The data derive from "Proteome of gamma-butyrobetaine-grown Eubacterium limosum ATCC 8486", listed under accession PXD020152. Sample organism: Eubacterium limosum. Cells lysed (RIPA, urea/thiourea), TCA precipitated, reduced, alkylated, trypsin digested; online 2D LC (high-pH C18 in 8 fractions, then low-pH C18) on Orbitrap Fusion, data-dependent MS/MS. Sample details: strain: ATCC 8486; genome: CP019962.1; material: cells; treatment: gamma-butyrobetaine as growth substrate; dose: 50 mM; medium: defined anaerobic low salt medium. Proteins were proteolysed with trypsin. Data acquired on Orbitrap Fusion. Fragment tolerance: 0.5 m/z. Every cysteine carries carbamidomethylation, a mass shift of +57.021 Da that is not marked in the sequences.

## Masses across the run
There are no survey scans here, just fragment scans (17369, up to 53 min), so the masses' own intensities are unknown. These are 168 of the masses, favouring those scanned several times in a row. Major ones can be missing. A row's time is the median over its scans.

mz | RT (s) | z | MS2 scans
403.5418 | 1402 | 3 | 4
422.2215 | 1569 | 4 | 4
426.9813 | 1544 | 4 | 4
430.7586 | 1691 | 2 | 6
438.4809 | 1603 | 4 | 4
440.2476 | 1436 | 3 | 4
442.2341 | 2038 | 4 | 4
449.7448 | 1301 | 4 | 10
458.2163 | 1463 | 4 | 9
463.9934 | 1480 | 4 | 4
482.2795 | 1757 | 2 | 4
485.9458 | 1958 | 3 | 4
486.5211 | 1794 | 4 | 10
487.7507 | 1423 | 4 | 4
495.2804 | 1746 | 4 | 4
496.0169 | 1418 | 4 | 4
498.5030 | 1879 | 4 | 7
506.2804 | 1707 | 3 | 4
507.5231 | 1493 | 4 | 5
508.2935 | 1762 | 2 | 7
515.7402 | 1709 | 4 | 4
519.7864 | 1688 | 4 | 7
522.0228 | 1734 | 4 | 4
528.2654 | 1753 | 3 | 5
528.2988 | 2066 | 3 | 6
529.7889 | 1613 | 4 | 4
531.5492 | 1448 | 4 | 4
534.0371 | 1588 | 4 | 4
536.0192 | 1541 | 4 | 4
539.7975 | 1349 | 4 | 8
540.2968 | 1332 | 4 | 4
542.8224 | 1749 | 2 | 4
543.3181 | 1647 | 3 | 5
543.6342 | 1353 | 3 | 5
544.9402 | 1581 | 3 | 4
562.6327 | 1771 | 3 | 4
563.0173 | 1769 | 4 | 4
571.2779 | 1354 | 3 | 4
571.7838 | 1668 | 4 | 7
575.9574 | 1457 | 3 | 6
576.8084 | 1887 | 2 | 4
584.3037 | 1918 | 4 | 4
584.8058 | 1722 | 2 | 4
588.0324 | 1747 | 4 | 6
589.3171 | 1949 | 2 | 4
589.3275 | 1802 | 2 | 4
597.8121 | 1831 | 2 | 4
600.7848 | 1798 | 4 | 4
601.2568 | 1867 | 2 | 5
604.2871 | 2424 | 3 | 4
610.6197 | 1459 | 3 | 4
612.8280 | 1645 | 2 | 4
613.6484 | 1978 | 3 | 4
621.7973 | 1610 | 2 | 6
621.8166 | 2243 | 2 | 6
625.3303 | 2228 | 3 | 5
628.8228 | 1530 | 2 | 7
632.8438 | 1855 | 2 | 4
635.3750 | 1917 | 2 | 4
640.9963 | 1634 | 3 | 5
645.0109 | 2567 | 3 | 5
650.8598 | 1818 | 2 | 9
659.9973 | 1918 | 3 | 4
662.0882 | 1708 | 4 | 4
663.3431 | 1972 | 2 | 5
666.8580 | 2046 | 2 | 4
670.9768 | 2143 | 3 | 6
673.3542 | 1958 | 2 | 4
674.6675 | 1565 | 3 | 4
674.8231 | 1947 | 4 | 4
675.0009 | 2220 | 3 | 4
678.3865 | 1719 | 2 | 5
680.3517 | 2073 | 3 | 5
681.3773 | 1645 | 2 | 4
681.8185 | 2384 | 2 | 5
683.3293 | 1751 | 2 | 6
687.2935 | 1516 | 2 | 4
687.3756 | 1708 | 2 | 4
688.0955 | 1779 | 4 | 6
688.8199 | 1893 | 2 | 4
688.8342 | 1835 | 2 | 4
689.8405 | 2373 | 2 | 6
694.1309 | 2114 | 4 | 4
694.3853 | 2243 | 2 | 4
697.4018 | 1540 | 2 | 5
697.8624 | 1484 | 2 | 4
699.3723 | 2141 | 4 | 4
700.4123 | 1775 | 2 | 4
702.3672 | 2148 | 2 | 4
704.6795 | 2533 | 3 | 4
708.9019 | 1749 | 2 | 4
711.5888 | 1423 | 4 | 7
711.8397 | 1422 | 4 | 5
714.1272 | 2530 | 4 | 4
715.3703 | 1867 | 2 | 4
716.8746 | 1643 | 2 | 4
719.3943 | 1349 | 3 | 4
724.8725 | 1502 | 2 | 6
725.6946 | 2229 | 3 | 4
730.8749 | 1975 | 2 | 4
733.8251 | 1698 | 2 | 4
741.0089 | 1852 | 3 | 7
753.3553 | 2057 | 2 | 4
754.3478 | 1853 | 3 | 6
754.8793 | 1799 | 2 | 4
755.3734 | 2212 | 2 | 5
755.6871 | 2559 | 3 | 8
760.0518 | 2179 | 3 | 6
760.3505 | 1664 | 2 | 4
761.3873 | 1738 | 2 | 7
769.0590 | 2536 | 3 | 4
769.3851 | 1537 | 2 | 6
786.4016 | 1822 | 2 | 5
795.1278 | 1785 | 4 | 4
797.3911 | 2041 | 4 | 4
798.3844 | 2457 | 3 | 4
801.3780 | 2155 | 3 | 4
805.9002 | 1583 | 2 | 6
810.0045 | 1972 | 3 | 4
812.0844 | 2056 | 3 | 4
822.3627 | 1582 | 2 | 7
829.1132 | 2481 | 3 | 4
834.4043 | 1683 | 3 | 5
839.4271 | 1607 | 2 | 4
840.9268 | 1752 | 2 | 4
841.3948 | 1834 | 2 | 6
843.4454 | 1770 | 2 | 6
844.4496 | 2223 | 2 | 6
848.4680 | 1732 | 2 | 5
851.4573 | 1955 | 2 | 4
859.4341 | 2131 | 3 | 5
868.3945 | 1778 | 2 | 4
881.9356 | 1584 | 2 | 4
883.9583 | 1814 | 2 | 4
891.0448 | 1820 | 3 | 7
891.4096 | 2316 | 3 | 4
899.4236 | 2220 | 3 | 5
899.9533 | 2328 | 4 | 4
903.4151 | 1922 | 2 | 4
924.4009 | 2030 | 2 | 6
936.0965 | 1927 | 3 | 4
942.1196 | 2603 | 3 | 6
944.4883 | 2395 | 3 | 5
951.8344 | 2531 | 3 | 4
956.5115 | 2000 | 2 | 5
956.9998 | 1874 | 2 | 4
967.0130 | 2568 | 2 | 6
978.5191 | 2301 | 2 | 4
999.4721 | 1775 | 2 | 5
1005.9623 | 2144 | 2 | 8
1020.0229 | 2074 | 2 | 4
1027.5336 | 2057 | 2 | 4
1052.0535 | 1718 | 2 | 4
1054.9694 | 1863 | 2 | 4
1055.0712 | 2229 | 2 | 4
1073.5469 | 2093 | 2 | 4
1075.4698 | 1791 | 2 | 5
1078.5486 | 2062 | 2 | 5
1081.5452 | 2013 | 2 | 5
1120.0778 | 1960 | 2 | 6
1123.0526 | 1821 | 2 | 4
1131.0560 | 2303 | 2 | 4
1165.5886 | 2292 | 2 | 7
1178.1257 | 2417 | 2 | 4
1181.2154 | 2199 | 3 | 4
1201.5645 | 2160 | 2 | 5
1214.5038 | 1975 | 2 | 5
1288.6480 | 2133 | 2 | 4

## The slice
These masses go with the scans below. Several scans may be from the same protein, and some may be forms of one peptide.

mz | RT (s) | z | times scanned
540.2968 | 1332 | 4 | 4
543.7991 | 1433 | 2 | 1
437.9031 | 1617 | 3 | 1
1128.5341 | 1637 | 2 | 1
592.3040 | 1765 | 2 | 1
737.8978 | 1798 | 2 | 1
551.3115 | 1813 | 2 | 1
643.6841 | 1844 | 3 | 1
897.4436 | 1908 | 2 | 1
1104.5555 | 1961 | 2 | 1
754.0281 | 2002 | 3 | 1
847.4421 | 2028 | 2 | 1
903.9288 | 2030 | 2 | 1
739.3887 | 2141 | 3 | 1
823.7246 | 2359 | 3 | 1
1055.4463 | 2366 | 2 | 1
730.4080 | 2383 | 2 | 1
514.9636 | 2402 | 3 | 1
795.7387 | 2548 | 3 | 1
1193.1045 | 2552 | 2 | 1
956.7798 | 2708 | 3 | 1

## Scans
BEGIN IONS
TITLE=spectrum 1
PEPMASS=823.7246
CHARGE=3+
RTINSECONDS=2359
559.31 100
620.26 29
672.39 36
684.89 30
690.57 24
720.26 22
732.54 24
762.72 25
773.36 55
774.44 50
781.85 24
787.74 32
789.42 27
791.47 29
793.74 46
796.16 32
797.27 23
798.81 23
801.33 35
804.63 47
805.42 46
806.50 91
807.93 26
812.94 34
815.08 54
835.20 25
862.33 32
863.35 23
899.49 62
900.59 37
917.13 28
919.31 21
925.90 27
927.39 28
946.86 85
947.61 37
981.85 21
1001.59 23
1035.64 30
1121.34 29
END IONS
What each peak is: 559.31 [y(5)], 620.26 [b(5)], 672.39 [y(6)], 690.57 [b(12)-H2O++], 773.36 [y(7)], 804.63 [y(15)++], 862.33 [b(7)], 899.49 [b(16)++], 925.90 [y(17)++], 981.85 [y(18)++], 1001.59 [y(9)], 1121.34 [y(20)++]
Suggested sequence: DIDYIELDDFSAADLTLPEGEK
Estimated confidence: 90%
Not ruled out: none
Source protein: Uncharacterized protein (B2M23_09950, A0AAC9QUK0)

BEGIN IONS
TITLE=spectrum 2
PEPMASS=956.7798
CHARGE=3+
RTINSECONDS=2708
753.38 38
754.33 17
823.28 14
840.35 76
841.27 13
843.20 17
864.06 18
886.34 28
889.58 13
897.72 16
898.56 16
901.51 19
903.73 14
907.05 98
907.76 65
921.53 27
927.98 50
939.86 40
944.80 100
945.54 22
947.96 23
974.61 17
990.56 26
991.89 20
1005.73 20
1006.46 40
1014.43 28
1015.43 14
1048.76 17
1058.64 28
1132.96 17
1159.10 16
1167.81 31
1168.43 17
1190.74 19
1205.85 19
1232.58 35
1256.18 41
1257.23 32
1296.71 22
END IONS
What each peak is: 753.38 [y(6)], 754.33 [y(6) isotope], 823.28 [y(7)-NH3], 840.35 [y(7)], 841.27 [y(7) isotope], 864.06 [y(15)++], 886.34 [b(9)], 907.76 [b(18)++], 927.98 [y(17)++], 991.89 [y(18)++], 1014.43 [b(10)], 1015.43 [b(10) isotope], 1048.76 [y(19)++], 1058.64 [b(21)++]
Suggested sequence: GVETAEDALQGAMDIIAETISDNADYR
Estimated confidence: 90%
Not ruled out: none
Source protein: RNA-binding transcriptional accessory protein (B2M23_01315, A0AAC9QRE5)

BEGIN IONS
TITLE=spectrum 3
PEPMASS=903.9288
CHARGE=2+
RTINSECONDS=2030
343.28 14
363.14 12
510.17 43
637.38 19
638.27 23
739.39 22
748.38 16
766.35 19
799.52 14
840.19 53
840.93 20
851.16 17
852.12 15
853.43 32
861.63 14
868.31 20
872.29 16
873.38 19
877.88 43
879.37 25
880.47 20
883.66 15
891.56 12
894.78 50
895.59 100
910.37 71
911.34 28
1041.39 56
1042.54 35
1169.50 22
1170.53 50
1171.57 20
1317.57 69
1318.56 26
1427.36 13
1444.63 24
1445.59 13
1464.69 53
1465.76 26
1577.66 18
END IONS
What each peak is: 343.28 [b(3)], 363.14 [y(3)], 510.17 [y(4)], 637.38 [b(5)], 638.27 [y(5)], 739.39 [y(6)], 748.38 [b(6)-H2O], 766.35 [b(6)], 853.43 [y(7)], 879.37 [b(7)-H2O], 894.78 [parent-H2O++], 910.37 [y(8)], 911.34 [y(8) isotope], 1041.39 [y(9)], 1042.54 [y(9) isotope], 1169.50 [b(10)], 1170.53 [y(10)], 1171.57 [y(10) isotope], 1317.57 [y(11)], 1318.56 [y(11) isotope], 1444.63 [b(12)], 1445.59 [b(12) isotope], 1464.69 [y(12)], 1465.76 [y(12) isotope], 1577.66 [y(13)]
Suggested sequence: TQIFFEMGNTQFTSR
Estimated confidence: 99%
Not ruled out: none
Source protein: Beta sliding clamp (B2M23_03190, A0AAC9QRY0)

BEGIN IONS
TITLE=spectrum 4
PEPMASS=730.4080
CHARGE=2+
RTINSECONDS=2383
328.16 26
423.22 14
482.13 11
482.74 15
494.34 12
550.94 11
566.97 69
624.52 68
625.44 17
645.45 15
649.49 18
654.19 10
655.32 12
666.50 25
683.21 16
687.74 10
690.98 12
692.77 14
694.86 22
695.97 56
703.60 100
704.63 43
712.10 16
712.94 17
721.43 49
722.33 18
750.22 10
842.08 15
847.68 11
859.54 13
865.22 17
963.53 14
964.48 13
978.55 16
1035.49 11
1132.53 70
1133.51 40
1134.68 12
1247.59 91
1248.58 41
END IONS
What each peak is: 328.16 [b(3)], 423.22 [y(3)], 482.74 [y(8)++], 494.34 [y(4)], 566.97 [y(10)++], 624.52 [y(11)++], 721.43 [parent-H2O++], 1035.49 [y(9)], 1132.53 [y(10)], 1133.51 [y(10) isotope], 1247.59 [y(11)], 1248.58 [y(11) isotope]
Suggested sequence: IVDPAEDILAYLK
Estimated confidence: 99%
Not ruled out: none
Source protein: RNA-binding transcriptional accessory protein (B2M23_01315, A0AAC9QRE5)

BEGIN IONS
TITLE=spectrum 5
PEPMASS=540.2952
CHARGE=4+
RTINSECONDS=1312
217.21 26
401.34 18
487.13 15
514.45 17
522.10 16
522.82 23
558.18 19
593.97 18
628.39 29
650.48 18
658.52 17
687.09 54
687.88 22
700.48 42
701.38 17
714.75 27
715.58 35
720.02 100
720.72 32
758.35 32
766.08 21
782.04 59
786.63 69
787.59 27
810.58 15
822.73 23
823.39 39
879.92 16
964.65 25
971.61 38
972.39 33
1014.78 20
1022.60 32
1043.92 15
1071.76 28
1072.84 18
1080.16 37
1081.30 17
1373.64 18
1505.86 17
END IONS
What each peak is: no assignments
Suggested sequence: no peptide assigned

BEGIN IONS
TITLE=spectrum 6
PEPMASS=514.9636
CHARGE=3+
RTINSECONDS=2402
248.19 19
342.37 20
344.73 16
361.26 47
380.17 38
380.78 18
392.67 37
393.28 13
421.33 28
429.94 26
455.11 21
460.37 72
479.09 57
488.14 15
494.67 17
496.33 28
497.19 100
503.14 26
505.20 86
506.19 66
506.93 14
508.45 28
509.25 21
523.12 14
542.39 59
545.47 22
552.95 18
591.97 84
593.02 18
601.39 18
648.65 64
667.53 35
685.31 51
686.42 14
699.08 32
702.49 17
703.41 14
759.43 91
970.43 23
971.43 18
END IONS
What each peak is: 248.19 [y(2)], 361.26 [y(3)], 380.17 [y(7)++], 392.67 [b(7)++], 429.94 [y(8)++], 455.11 [b(4)], 460.37 [y(4)], 494.67 [y(9)++], 542.39 [b(10)++], 591.97 [b(11)++], 601.39 [y(11)++], 648.65 [b(12)++], 685.31 [b(6)], 686.42 [b(6) isotope], 699.08 [b(13)++], 702.49 [y(6)], 759.43 [y(7)], 970.43 [b(9)]
Suggested sequence: NNLITEVGELVLTK
Estimated confidence: 99%
Not ruled out: none
Source protein: Uncharacterized protein (B2M23_09760, A0AAC9QU83)

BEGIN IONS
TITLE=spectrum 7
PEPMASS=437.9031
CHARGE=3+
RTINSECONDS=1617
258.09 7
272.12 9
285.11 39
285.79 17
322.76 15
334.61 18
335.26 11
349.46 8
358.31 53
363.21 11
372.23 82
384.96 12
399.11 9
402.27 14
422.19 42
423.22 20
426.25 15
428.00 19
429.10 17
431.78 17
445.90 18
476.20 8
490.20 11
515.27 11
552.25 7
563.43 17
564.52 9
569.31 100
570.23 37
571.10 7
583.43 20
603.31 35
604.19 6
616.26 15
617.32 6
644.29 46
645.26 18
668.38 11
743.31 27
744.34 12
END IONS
What each peak is: 285.11 [y(4)++], 322.76 [b(6)++], 334.61 [y(5)++], 372.23 [b(7)++], 399.11 [y(6)++], 422.19 [y(3)], 445.90 [b(8)++], 515.27 [b(5)], 552.25 [y(4)-NH3], 569.31 [y(4)], 570.23 [y(4) isotope], 583.43 [b(10)++ or y(10)-H2O++], 644.29 [b(6)], 645.26 [b(6) isotope], 668.38 [y(5)], 743.31 [b(7)], 744.34 [b(7) isotope]
Suggested sequence: KLSGEEVFFQK
Estimated confidence: 99%
Not ruled out: none
Source protein: Beta sliding clamp (B2M23_03190, A0AAC9QRY0)

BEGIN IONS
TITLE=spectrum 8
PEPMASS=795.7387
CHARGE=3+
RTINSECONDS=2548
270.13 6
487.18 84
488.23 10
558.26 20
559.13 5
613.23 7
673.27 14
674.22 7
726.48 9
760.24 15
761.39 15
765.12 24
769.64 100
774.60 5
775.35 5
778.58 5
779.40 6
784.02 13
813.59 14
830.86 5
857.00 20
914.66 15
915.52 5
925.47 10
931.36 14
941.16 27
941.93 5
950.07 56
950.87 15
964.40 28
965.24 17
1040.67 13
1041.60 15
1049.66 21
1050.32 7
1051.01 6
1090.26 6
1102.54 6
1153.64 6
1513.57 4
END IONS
What each peak is: 270.13 [b(3)-H2O], 487.18 [y(4)], 488.23 [y(4) isotope], 558.26 [y(5)], 559.13 [y(5) isotope], 613.23 [b(6)], 673.27 [y(6)], 674.22 [y(6) isotope], 726.48 [b(7)], 760.24 [y(7)], 779.40 [b(8)-H2O], 813.59 [b(16)++], 830.86 [y(16)++], 857.00 [b(17)++], 914.66 [b(18)++], 925.47 [b(10)], 941.16 [b(19)-H2O++], 950.07 [b(19)++], 1040.67 [y(20)-H2O++], 1049.66 [y(20)++], 1090.26 [y(21)-H2O++], 1102.54 [y(10)-NH3], 1153.64 [b(12)]
Suggested sequence: STVPDLLAGAEVLMDLSDAPNTR
Estimated confidence: 90%
Not ruled out: none
Source protein: Peptidase S8/S53 domain-containing protein (B2M23_05000, A0AAC9QSJ7)

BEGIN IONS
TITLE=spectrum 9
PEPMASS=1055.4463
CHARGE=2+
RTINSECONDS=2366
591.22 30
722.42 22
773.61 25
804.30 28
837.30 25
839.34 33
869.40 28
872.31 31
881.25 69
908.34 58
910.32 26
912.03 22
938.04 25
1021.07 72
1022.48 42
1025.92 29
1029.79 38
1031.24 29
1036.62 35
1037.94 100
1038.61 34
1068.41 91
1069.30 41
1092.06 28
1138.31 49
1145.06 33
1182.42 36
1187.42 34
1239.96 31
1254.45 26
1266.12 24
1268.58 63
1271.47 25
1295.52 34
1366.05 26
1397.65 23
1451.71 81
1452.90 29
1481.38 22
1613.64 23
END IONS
What each peak is: 591.22 [y(5)], 722.42 [y(6)], 837.30 [y(7)], 881.25 [y(15)++], 908.34 [y(8)], 1068.41 [y(9)], 1069.30 [y(9) isotope], 1268.58 [y(11)], 1397.65 [y(12)], 1613.64 [y(14)]
Suggested sequence: EGYFSEESLCADMAEMLK
Estimated confidence: 99%
Not ruled out: none
Source protein: Alanine racemase (B2M23_14200, A0AAC9QVW3)

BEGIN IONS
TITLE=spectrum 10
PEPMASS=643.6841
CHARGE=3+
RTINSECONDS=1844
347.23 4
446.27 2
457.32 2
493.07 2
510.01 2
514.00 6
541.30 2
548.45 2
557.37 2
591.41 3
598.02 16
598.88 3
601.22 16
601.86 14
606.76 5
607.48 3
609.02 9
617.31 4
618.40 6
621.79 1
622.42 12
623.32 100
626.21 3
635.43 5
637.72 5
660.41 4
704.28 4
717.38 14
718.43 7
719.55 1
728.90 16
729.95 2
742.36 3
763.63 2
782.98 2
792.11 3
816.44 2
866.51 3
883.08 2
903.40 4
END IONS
What each peak is: 347.23 [y(3)], 446.27 [y(4)], 557.37 [b(10)++], 598.02 [b(11)-H2O++], 635.43 [b(12)++], 660.41 [y(6)], 717.38 [y(7)], 718.43 [y(7) isotope], 742.36 [b(14)++], 792.11 [b(15)++], 816.44 [y(8)], 903.40 [y(9)]
Suggested sequence: YISHPTDVLSVGDVVTVK
Estimated confidence: 99%
Not ruled out: none
Source protein: RNA-binding transcriptional accessory protein (B2M23_01315, A0AAC9QRE5)

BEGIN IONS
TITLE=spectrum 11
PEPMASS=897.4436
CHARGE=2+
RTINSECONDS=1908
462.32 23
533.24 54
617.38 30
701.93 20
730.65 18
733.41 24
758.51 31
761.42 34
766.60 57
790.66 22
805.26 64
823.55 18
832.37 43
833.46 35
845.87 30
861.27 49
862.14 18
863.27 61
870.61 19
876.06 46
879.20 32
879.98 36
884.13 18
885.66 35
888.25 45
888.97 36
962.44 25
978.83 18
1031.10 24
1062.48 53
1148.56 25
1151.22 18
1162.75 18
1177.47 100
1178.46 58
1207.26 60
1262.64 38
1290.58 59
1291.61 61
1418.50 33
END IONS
What each peak is: 462.32 [y(4)], 533.24 [y(5)], 617.38 [b(5)], 761.42 [y(7)], 766.60 [y(14)++], 832.37 [y(8)], 888.25 [parent-H2O++], 962.44 [b(8)], 1062.48 [y(10)], 1148.56 [b(10)], 1177.47 [y(11)], 1178.46 [y(11) isotope], 1290.58 [y(12)], 1418.50 [y(13)]
Suggested sequence: VYLQLDTEADLAEDAK
Estimated confidence: 99%
Not ruled out: none
Source protein: RNA-binding transcriptional accessory protein (B2M23_01315, A0AAC9QRE5)

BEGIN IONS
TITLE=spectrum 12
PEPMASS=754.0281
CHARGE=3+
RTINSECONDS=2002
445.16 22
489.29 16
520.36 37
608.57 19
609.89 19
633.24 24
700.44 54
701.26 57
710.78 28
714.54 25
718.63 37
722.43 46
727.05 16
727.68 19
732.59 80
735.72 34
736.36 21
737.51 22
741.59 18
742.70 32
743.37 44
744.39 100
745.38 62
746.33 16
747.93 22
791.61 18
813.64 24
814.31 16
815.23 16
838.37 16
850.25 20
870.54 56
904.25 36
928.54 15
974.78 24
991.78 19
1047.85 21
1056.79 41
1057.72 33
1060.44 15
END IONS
What each peak is: 520.36 [y(4)], 633.24 [y(5)], 700.44 [b(13)++], 747.93 [parent-H2O+++], 814.31 [b(15)++], 838.37 [b(8)-H2O], 870.54 [b(16)++], 991.78 [b(18)++], 1056.79 [b(19)++]
Suggested sequence: VHSDCAEGAITEENLIEIMK at M+1
Estimated confidence: 80%
Not ruled out: other (confidence 20%)
Source protein: DUF262 domain-containing protein (B2M23_14890, A0AAC9QVY6), if the peptide is right

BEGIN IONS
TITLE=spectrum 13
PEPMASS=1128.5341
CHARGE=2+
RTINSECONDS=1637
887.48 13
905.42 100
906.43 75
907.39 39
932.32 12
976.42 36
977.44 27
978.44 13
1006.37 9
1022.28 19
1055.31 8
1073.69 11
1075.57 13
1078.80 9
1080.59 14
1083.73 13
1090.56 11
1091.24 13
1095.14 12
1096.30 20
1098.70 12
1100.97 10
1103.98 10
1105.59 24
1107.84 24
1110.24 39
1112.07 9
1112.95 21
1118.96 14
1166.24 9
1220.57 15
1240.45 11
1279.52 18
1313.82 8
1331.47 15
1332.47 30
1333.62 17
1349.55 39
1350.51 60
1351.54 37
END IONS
What each peak is: no assignments
Suggested sequence: no reliable match

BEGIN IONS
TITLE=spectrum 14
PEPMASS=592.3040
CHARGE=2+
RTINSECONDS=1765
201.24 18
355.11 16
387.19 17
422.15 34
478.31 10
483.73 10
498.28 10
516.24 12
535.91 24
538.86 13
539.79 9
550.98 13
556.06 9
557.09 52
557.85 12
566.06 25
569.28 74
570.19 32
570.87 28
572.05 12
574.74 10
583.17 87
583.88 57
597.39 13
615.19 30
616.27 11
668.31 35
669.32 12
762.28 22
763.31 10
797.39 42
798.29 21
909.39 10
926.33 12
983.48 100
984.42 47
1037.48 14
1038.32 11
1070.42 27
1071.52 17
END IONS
Against scan 7, the neutral mass is about 128.09 Da lighter. Recurring here: that scan's y(3), y(4) and y(5). Moved by the same mass: that scan's b(5) to 387.19 (b(4) here), b(6) to 516.24 (b(5) here), b(7) to 615.19 (b(6) here).
What each peak is: 201.24 [b(2)], 387.19 [b(4)], 422.15 [y(3)], 498.28 [b(5)-H2O], 516.24 [b(5)], 535.91 [y(9)++], 569.28 [y(4)], 570.19 [y(4) isotope], 583.17 [parent-H2O++], 615.19 [b(6)], 616.27 [b(6) isotope], 668.31 [y(5)], 669.32 [y(5) isotope], 762.28 [b(7)], 763.31 [b(7) isotope], 797.39 [y(6)], 798.29 [y(6) isotope], 909.39 [b(8)], 926.33 [y(7)], 983.48 [y(8)], 984.42 [y(8) isotope], 1037.48 [b(9)], 1038.32 [b(9) isotope], 1070.42 [y(9)], 1071.52 [y(9) isotope]
Suggested sequence: LSGEEVFFQK
Estimated confidence: 99%
Not ruled out: none
Source protein: Beta sliding clamp (B2M23_03190, A0AAC9QRY0)

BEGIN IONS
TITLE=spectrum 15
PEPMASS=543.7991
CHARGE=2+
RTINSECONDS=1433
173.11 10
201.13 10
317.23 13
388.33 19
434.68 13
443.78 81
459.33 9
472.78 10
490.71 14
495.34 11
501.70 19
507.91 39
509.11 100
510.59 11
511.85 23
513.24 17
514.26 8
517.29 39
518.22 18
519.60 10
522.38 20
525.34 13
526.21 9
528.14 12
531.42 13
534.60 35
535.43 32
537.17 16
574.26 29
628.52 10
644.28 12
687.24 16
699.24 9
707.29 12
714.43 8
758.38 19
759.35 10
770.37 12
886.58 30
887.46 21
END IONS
What each peak is: 173.11 [a(2)], 201.13 [b(2)], 317.23 [y(3)], 388.33 [y(4)], 443.78 [y(9)++], 459.33 [y(5)], 495.34 [b(5)-H2O], 513.24 [b(5)], 534.60 [parent-H2O++], 574.26 [y(6)], 687.24 [y(7)], 699.24 [b(7)], 758.38 [y(8)], 759.35 [y(8) isotope], 770.37 [b(8)], 886.58 [y(9)], 887.46 [y(9) isotope]
Suggested sequence: TVQALDAAAAR
Estimated confidence: 99%
Not ruled out: none
Source protein: Alanine racemase (B2M23_14200, A0AAC9QVW3)

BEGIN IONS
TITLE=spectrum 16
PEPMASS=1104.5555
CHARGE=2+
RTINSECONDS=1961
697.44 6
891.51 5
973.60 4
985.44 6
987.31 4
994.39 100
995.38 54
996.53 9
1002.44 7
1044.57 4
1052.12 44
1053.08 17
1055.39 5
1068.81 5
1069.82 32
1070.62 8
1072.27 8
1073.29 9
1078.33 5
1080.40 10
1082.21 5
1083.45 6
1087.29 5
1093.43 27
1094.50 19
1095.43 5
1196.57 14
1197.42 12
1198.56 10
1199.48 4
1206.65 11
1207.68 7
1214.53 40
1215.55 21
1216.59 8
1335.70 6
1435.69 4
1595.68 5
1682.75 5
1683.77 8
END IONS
What each peak is: 697.44 [y(5)], 985.44 [b(11)-NH3], 994.39 [y(8)], 995.38 [y(8) isotope], 1002.44 [b(11)], 1093.43 [y(9)], 1094.50 [y(9) isotope], 1196.57 [b(13)-H2O], 1197.42 [b(13)-H2O isotope], 1206.65 [y(10)], 1207.68 [y(10) isotope], 1214.53 [b(13)], 1215.55 [b(13) isotope], 1435.69 [y(13)], 1595.68 [y(14)], 1682.75 [y(15)]
Suggested sequence: GIGANLSCTGAIVPTVETYER
Estimated confidence: 90%
Not ruled out: none
Source protein: Alanine racemase (B2M23_14200, A0AAC9QVW3)

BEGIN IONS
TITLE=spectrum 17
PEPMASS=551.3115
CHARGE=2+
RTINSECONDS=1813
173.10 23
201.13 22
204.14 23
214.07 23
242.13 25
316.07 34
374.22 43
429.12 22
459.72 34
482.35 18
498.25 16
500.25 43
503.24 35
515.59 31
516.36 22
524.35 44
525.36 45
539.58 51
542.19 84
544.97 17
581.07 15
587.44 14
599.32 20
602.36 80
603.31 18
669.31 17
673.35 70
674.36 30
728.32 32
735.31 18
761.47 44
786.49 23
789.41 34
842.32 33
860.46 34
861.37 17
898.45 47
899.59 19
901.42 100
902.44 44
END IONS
What each peak is: 173.10 [a(2)], 201.13 [b(2)], 204.14 [y(2)], 316.07 [b(3)], 374.22 [y(4)], 429.12 [b(4)], 500.25 [b(5)], 503.24 [y(5)], 542.19 [parent-H2O++], 599.32 [b(6)], 602.36 [y(6)], 603.31 [y(6) isotope], 673.35 [y(7)], 674.36 [y(7) isotope], 728.32 [b(7)], 786.49 [y(8)], 898.45 [b(9)], 899.59 [b(9) isotope], 901.42 [y(9)], 902.44 [y(9) isotope]
Suggested sequence: SLDLAVEGLGK
Estimated confidence: 99%
Not ruled out: none
Source protein: Peptidase S8/S53 domain-containing protein (B2M23_05000, A0AAC9QSJ7)

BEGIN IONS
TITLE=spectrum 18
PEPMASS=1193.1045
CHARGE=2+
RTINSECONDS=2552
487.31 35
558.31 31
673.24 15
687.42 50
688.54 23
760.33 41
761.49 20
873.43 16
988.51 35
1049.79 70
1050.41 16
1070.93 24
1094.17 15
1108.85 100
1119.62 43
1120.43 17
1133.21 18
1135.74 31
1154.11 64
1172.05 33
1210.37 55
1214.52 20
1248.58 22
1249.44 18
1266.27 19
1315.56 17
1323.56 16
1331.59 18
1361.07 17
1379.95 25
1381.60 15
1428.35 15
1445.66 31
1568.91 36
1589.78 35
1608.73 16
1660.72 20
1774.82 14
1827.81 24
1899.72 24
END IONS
Same neutral mass as scan 8, in a different charge state and at about the same time. Shared peaks include scan 8's y(4), y(5), y(6), y(7) and y(20)++.
What each peak is: 487.31 [y(4)], 558.31 [y(5)], 673.24 [y(6)], 760.33 [y(7)], 761.49 [y(7) isotope], 873.43 [y(8)], 988.51 [y(9)], 1049.79 [y(20)++], 1119.62 [y(10)], 1120.43 [y(10) isotope], 1214.52 [y(11)-H2O], 1248.58 [b(13)-H2O], 1249.44 [b(13)-H2O isotope], 1331.59 [y(12)], 1827.81 [b(18)]
Suggested sequence: STVPDLLAGAEVLMDLSDAPNTR
Estimated confidence: 90%
Not ruled out: none
Source protein: Peptidase S8/S53 domain-containing protein (B2M23_05000, A0AAC9QSJ7)

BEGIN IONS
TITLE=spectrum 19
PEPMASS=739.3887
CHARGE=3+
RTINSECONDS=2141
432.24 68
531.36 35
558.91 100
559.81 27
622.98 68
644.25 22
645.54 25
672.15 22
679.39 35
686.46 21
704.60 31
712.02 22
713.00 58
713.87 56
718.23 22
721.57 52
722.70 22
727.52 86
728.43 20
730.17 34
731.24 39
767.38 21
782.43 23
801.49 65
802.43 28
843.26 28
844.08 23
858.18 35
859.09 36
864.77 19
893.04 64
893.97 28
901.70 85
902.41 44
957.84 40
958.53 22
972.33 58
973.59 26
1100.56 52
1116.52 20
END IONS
What each peak is: 432.24 [y(4)], 531.36 [y(5)], 558.91 [y(10)++], 622.98 [y(11)++], 644.25 [y(6)], 672.15 [y(18)+++], 679.39 [y(12)++], 801.49 [y(14)++], 843.26 [b(15)++], 858.18 [y(15)++], 893.04 [b(16)++], 901.70 [y(16)++], 957.84 [y(17)++], 972.33 [b(9) or b(18)++], 1100.56 [b(10)], 1116.52 [y(10)]
Suggested sequence: SDVLSIEDLKPDMELVGTVR
Estimated confidence: 99%
Not ruled out: none
Source protein: RNA-binding transcriptional accessory protein (B2M23_01315, A0AAC9QRE5)

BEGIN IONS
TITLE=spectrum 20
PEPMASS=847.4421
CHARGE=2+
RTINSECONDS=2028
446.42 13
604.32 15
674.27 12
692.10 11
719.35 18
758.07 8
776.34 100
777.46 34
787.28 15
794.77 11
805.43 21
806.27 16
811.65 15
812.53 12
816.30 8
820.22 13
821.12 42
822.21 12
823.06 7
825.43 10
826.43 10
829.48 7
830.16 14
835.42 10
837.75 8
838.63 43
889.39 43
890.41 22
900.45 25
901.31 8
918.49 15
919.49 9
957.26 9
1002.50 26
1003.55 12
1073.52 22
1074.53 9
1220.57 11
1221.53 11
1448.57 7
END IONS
What each peak is: 604.32 [y(6)], 674.27 [b(7)-H2O], 719.35 [y(7)], 776.34 [y(8)], 777.46 [y(8) isotope], 787.28 [b(8)-H2O], 805.43 [b(8)], 838.63 [parent-H2O++], 889.39 [y(9)], 890.41 [y(9) isotope], 900.45 [b(9)-H2O], 901.31 [b(9)-H2O isotope], 918.49 [b(9)], 919.49 [b(9) isotope], 1002.50 [y(10)], 1003.55 [y(10) isotope], 1073.52 [y(11)], 1074.53 [y(11) isotope], 1220.57 [y(12)], 1448.57 [b(15)]
Suggested sequence: LTDGSFALLGDGTSLAR
Estimated confidence: 99%
Not ruled out: none
Source protein: Peptidase S8/S53 domain-containing protein (B2M23_05000, A0AAC9QSJ7)

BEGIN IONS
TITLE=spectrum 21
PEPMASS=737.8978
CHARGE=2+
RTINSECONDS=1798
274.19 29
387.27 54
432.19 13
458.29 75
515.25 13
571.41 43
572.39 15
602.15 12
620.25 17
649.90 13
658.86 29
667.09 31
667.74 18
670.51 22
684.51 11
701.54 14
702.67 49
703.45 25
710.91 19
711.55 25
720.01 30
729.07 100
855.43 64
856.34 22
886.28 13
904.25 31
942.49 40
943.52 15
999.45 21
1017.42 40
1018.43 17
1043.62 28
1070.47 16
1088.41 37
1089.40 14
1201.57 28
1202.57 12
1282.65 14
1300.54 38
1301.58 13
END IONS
What each peak is: 274.19 [y(2)], 387.27 [y(3)], 432.19 [b(5)], 458.29 [y(4)], 515.25 [b(6)-H2O], 571.41 [y(5)], 572.39 [y(5) isotope], 602.15 [b(7)-H2O], 620.25 [b(7)], 649.90 [y(13)-H2O++], 658.86 [y(13)++], 670.51 [y(6)], 729.07 [parent-H2O++], 855.43 [y(8)], 856.34 [y(8) isotope], 886.28 [b(10)-H2O], 904.25 [b(10)], 942.49 [y(9)], 943.52 [y(9) isotope], 999.45 [b(11)-H2O], 1017.42 [b(11)], 1018.43 [b(11) isotope], 1043.62 [y(10)], 1070.47 [b(12)-H2O], 1088.41 [b(12)], 1089.40 [b(12) isotope], 1201.57 [b(13)], 1202.57 [b(13) isotope], 1282.65 [b(14)-H2O], 1300.54 [b(14)], 1301.58 [b(14) isotope]
Suggested sequence: SASADTSGQVLALVR
Estimated confidence: 99%
Not ruled out: none
Source protein: Peptidase S8/S53 domain-containing protein (B2M23_05000, A0AAC9QSJ7)

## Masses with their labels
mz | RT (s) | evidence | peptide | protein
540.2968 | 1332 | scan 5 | unassigned | -
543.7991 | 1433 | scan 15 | TVQALDAAAAR | Alanine racemase (A0AAC9QVW3)
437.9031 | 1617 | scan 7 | KLSGEEVFFQK | Beta sliding clamp (A0AAC9QRY0)
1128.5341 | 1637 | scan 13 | unassigned | -
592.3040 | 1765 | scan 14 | LSGEEVFFQK | Beta sliding clamp (A0AAC9QRY0)
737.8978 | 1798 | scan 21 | SASADTSGQVLALVR | Peptidase S8/S53 domain-containing protein (A0AAC9QSJ7)
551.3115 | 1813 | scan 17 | SLDLAVEGLGK | Peptidase S8/S53 domain-containing protein (A0AAC9QSJ7)
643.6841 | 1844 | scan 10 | YISHPTDVLSVGDVVTVK | RNA-binding transcriptional accessory protein (A0AAC9QRE5)
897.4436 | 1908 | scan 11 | VYLQLDTEADLAEDAK | RNA-binding transcriptional accessory protein (A0AAC9QRE5)
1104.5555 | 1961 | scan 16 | GIGANLSCTGAIVPTVETYER | Alanine racemase (A0AAC9QVW3)
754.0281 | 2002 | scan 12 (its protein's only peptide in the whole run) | VHSDCAEGAITEENLIEIMK at M+1 (uncertain) | DUF262 domain-containing protein (A0AAC9QVY6), if the peptide is right (rests on one peptide)
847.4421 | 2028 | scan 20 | LTDGSFALLGDGTSLAR | Peptidase S8/S53 domain-containing protein (A0AAC9QSJ7)
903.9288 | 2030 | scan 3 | TQIFFEMGNTQFTSR | Beta sliding clamp (A0AAC9QRY0)
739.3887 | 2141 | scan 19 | SDVLSIEDLKPDMELVGTVR | RNA-binding transcriptional accessory protein (A0AAC9QRE5)
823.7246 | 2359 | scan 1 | DIDYIELDDFSAADLTLPEGEK | Uncharacterized protein (A0AAC9QUK0)
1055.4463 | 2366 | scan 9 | EGYFSEESLCADMAEMLK | Alanine racemase (A0AAC9QVW3)
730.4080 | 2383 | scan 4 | IVDPAEDILAYLK | RNA-binding transcriptional accessory protein (A0AAC9QRE5)
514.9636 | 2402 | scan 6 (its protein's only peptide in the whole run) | NNLITEVGELVLTK | Uncharacterized protein (A0AAC9QU83) (rests on one peptide)
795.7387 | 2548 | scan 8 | STVPDLLAGAEVLMDLSDAPNTR | Peptidase S8/S53 domain-containing protein (A0AAC9QSJ7)
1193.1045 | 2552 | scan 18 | STVPDLLAGAEVLMDLSDAPNTR | Peptidase S8/S53 domain-containing protein (A0AAC9QSJ7)
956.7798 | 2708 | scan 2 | GVETAEDALQGAMDIIAETISDNADYR | RNA-binding transcriptional accessory protein (A0AAC9QRE5)

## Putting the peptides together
- Scans 2, 4, 10, 11 and 19: 5 peptides of RNA-binding transcriptional accessory protein (B2M23_01315, A0AAC9QRE5). These scans cover residues 128-143, 151-177, 239-251, 635-654 and 682-699 of its 716 residues.
- Scans 3, 7 and 14: 3 peptides of Beta sliding clamp (B2M23_03190, A0AAC9QRY0). These scans cover residues 80-90 and 221-235 of its 371 residues.
- Scans 8, 17, 18, 20 and 21: 4 peptides of Peptidase S8/S53 domain-containing protein (B2M23_05000, A0AAC9QSJ7). These scans cover residues 55-77, 80-94, 343-353 and 530-546 of its 1122 residues.
- Scans 9, 15 and 16: 3 peptides of Alanine racemase (B2M23_14200, A0AAC9QVW3). These scans cover residues 101-111, 129-146 and 154-174 of its 353 residues.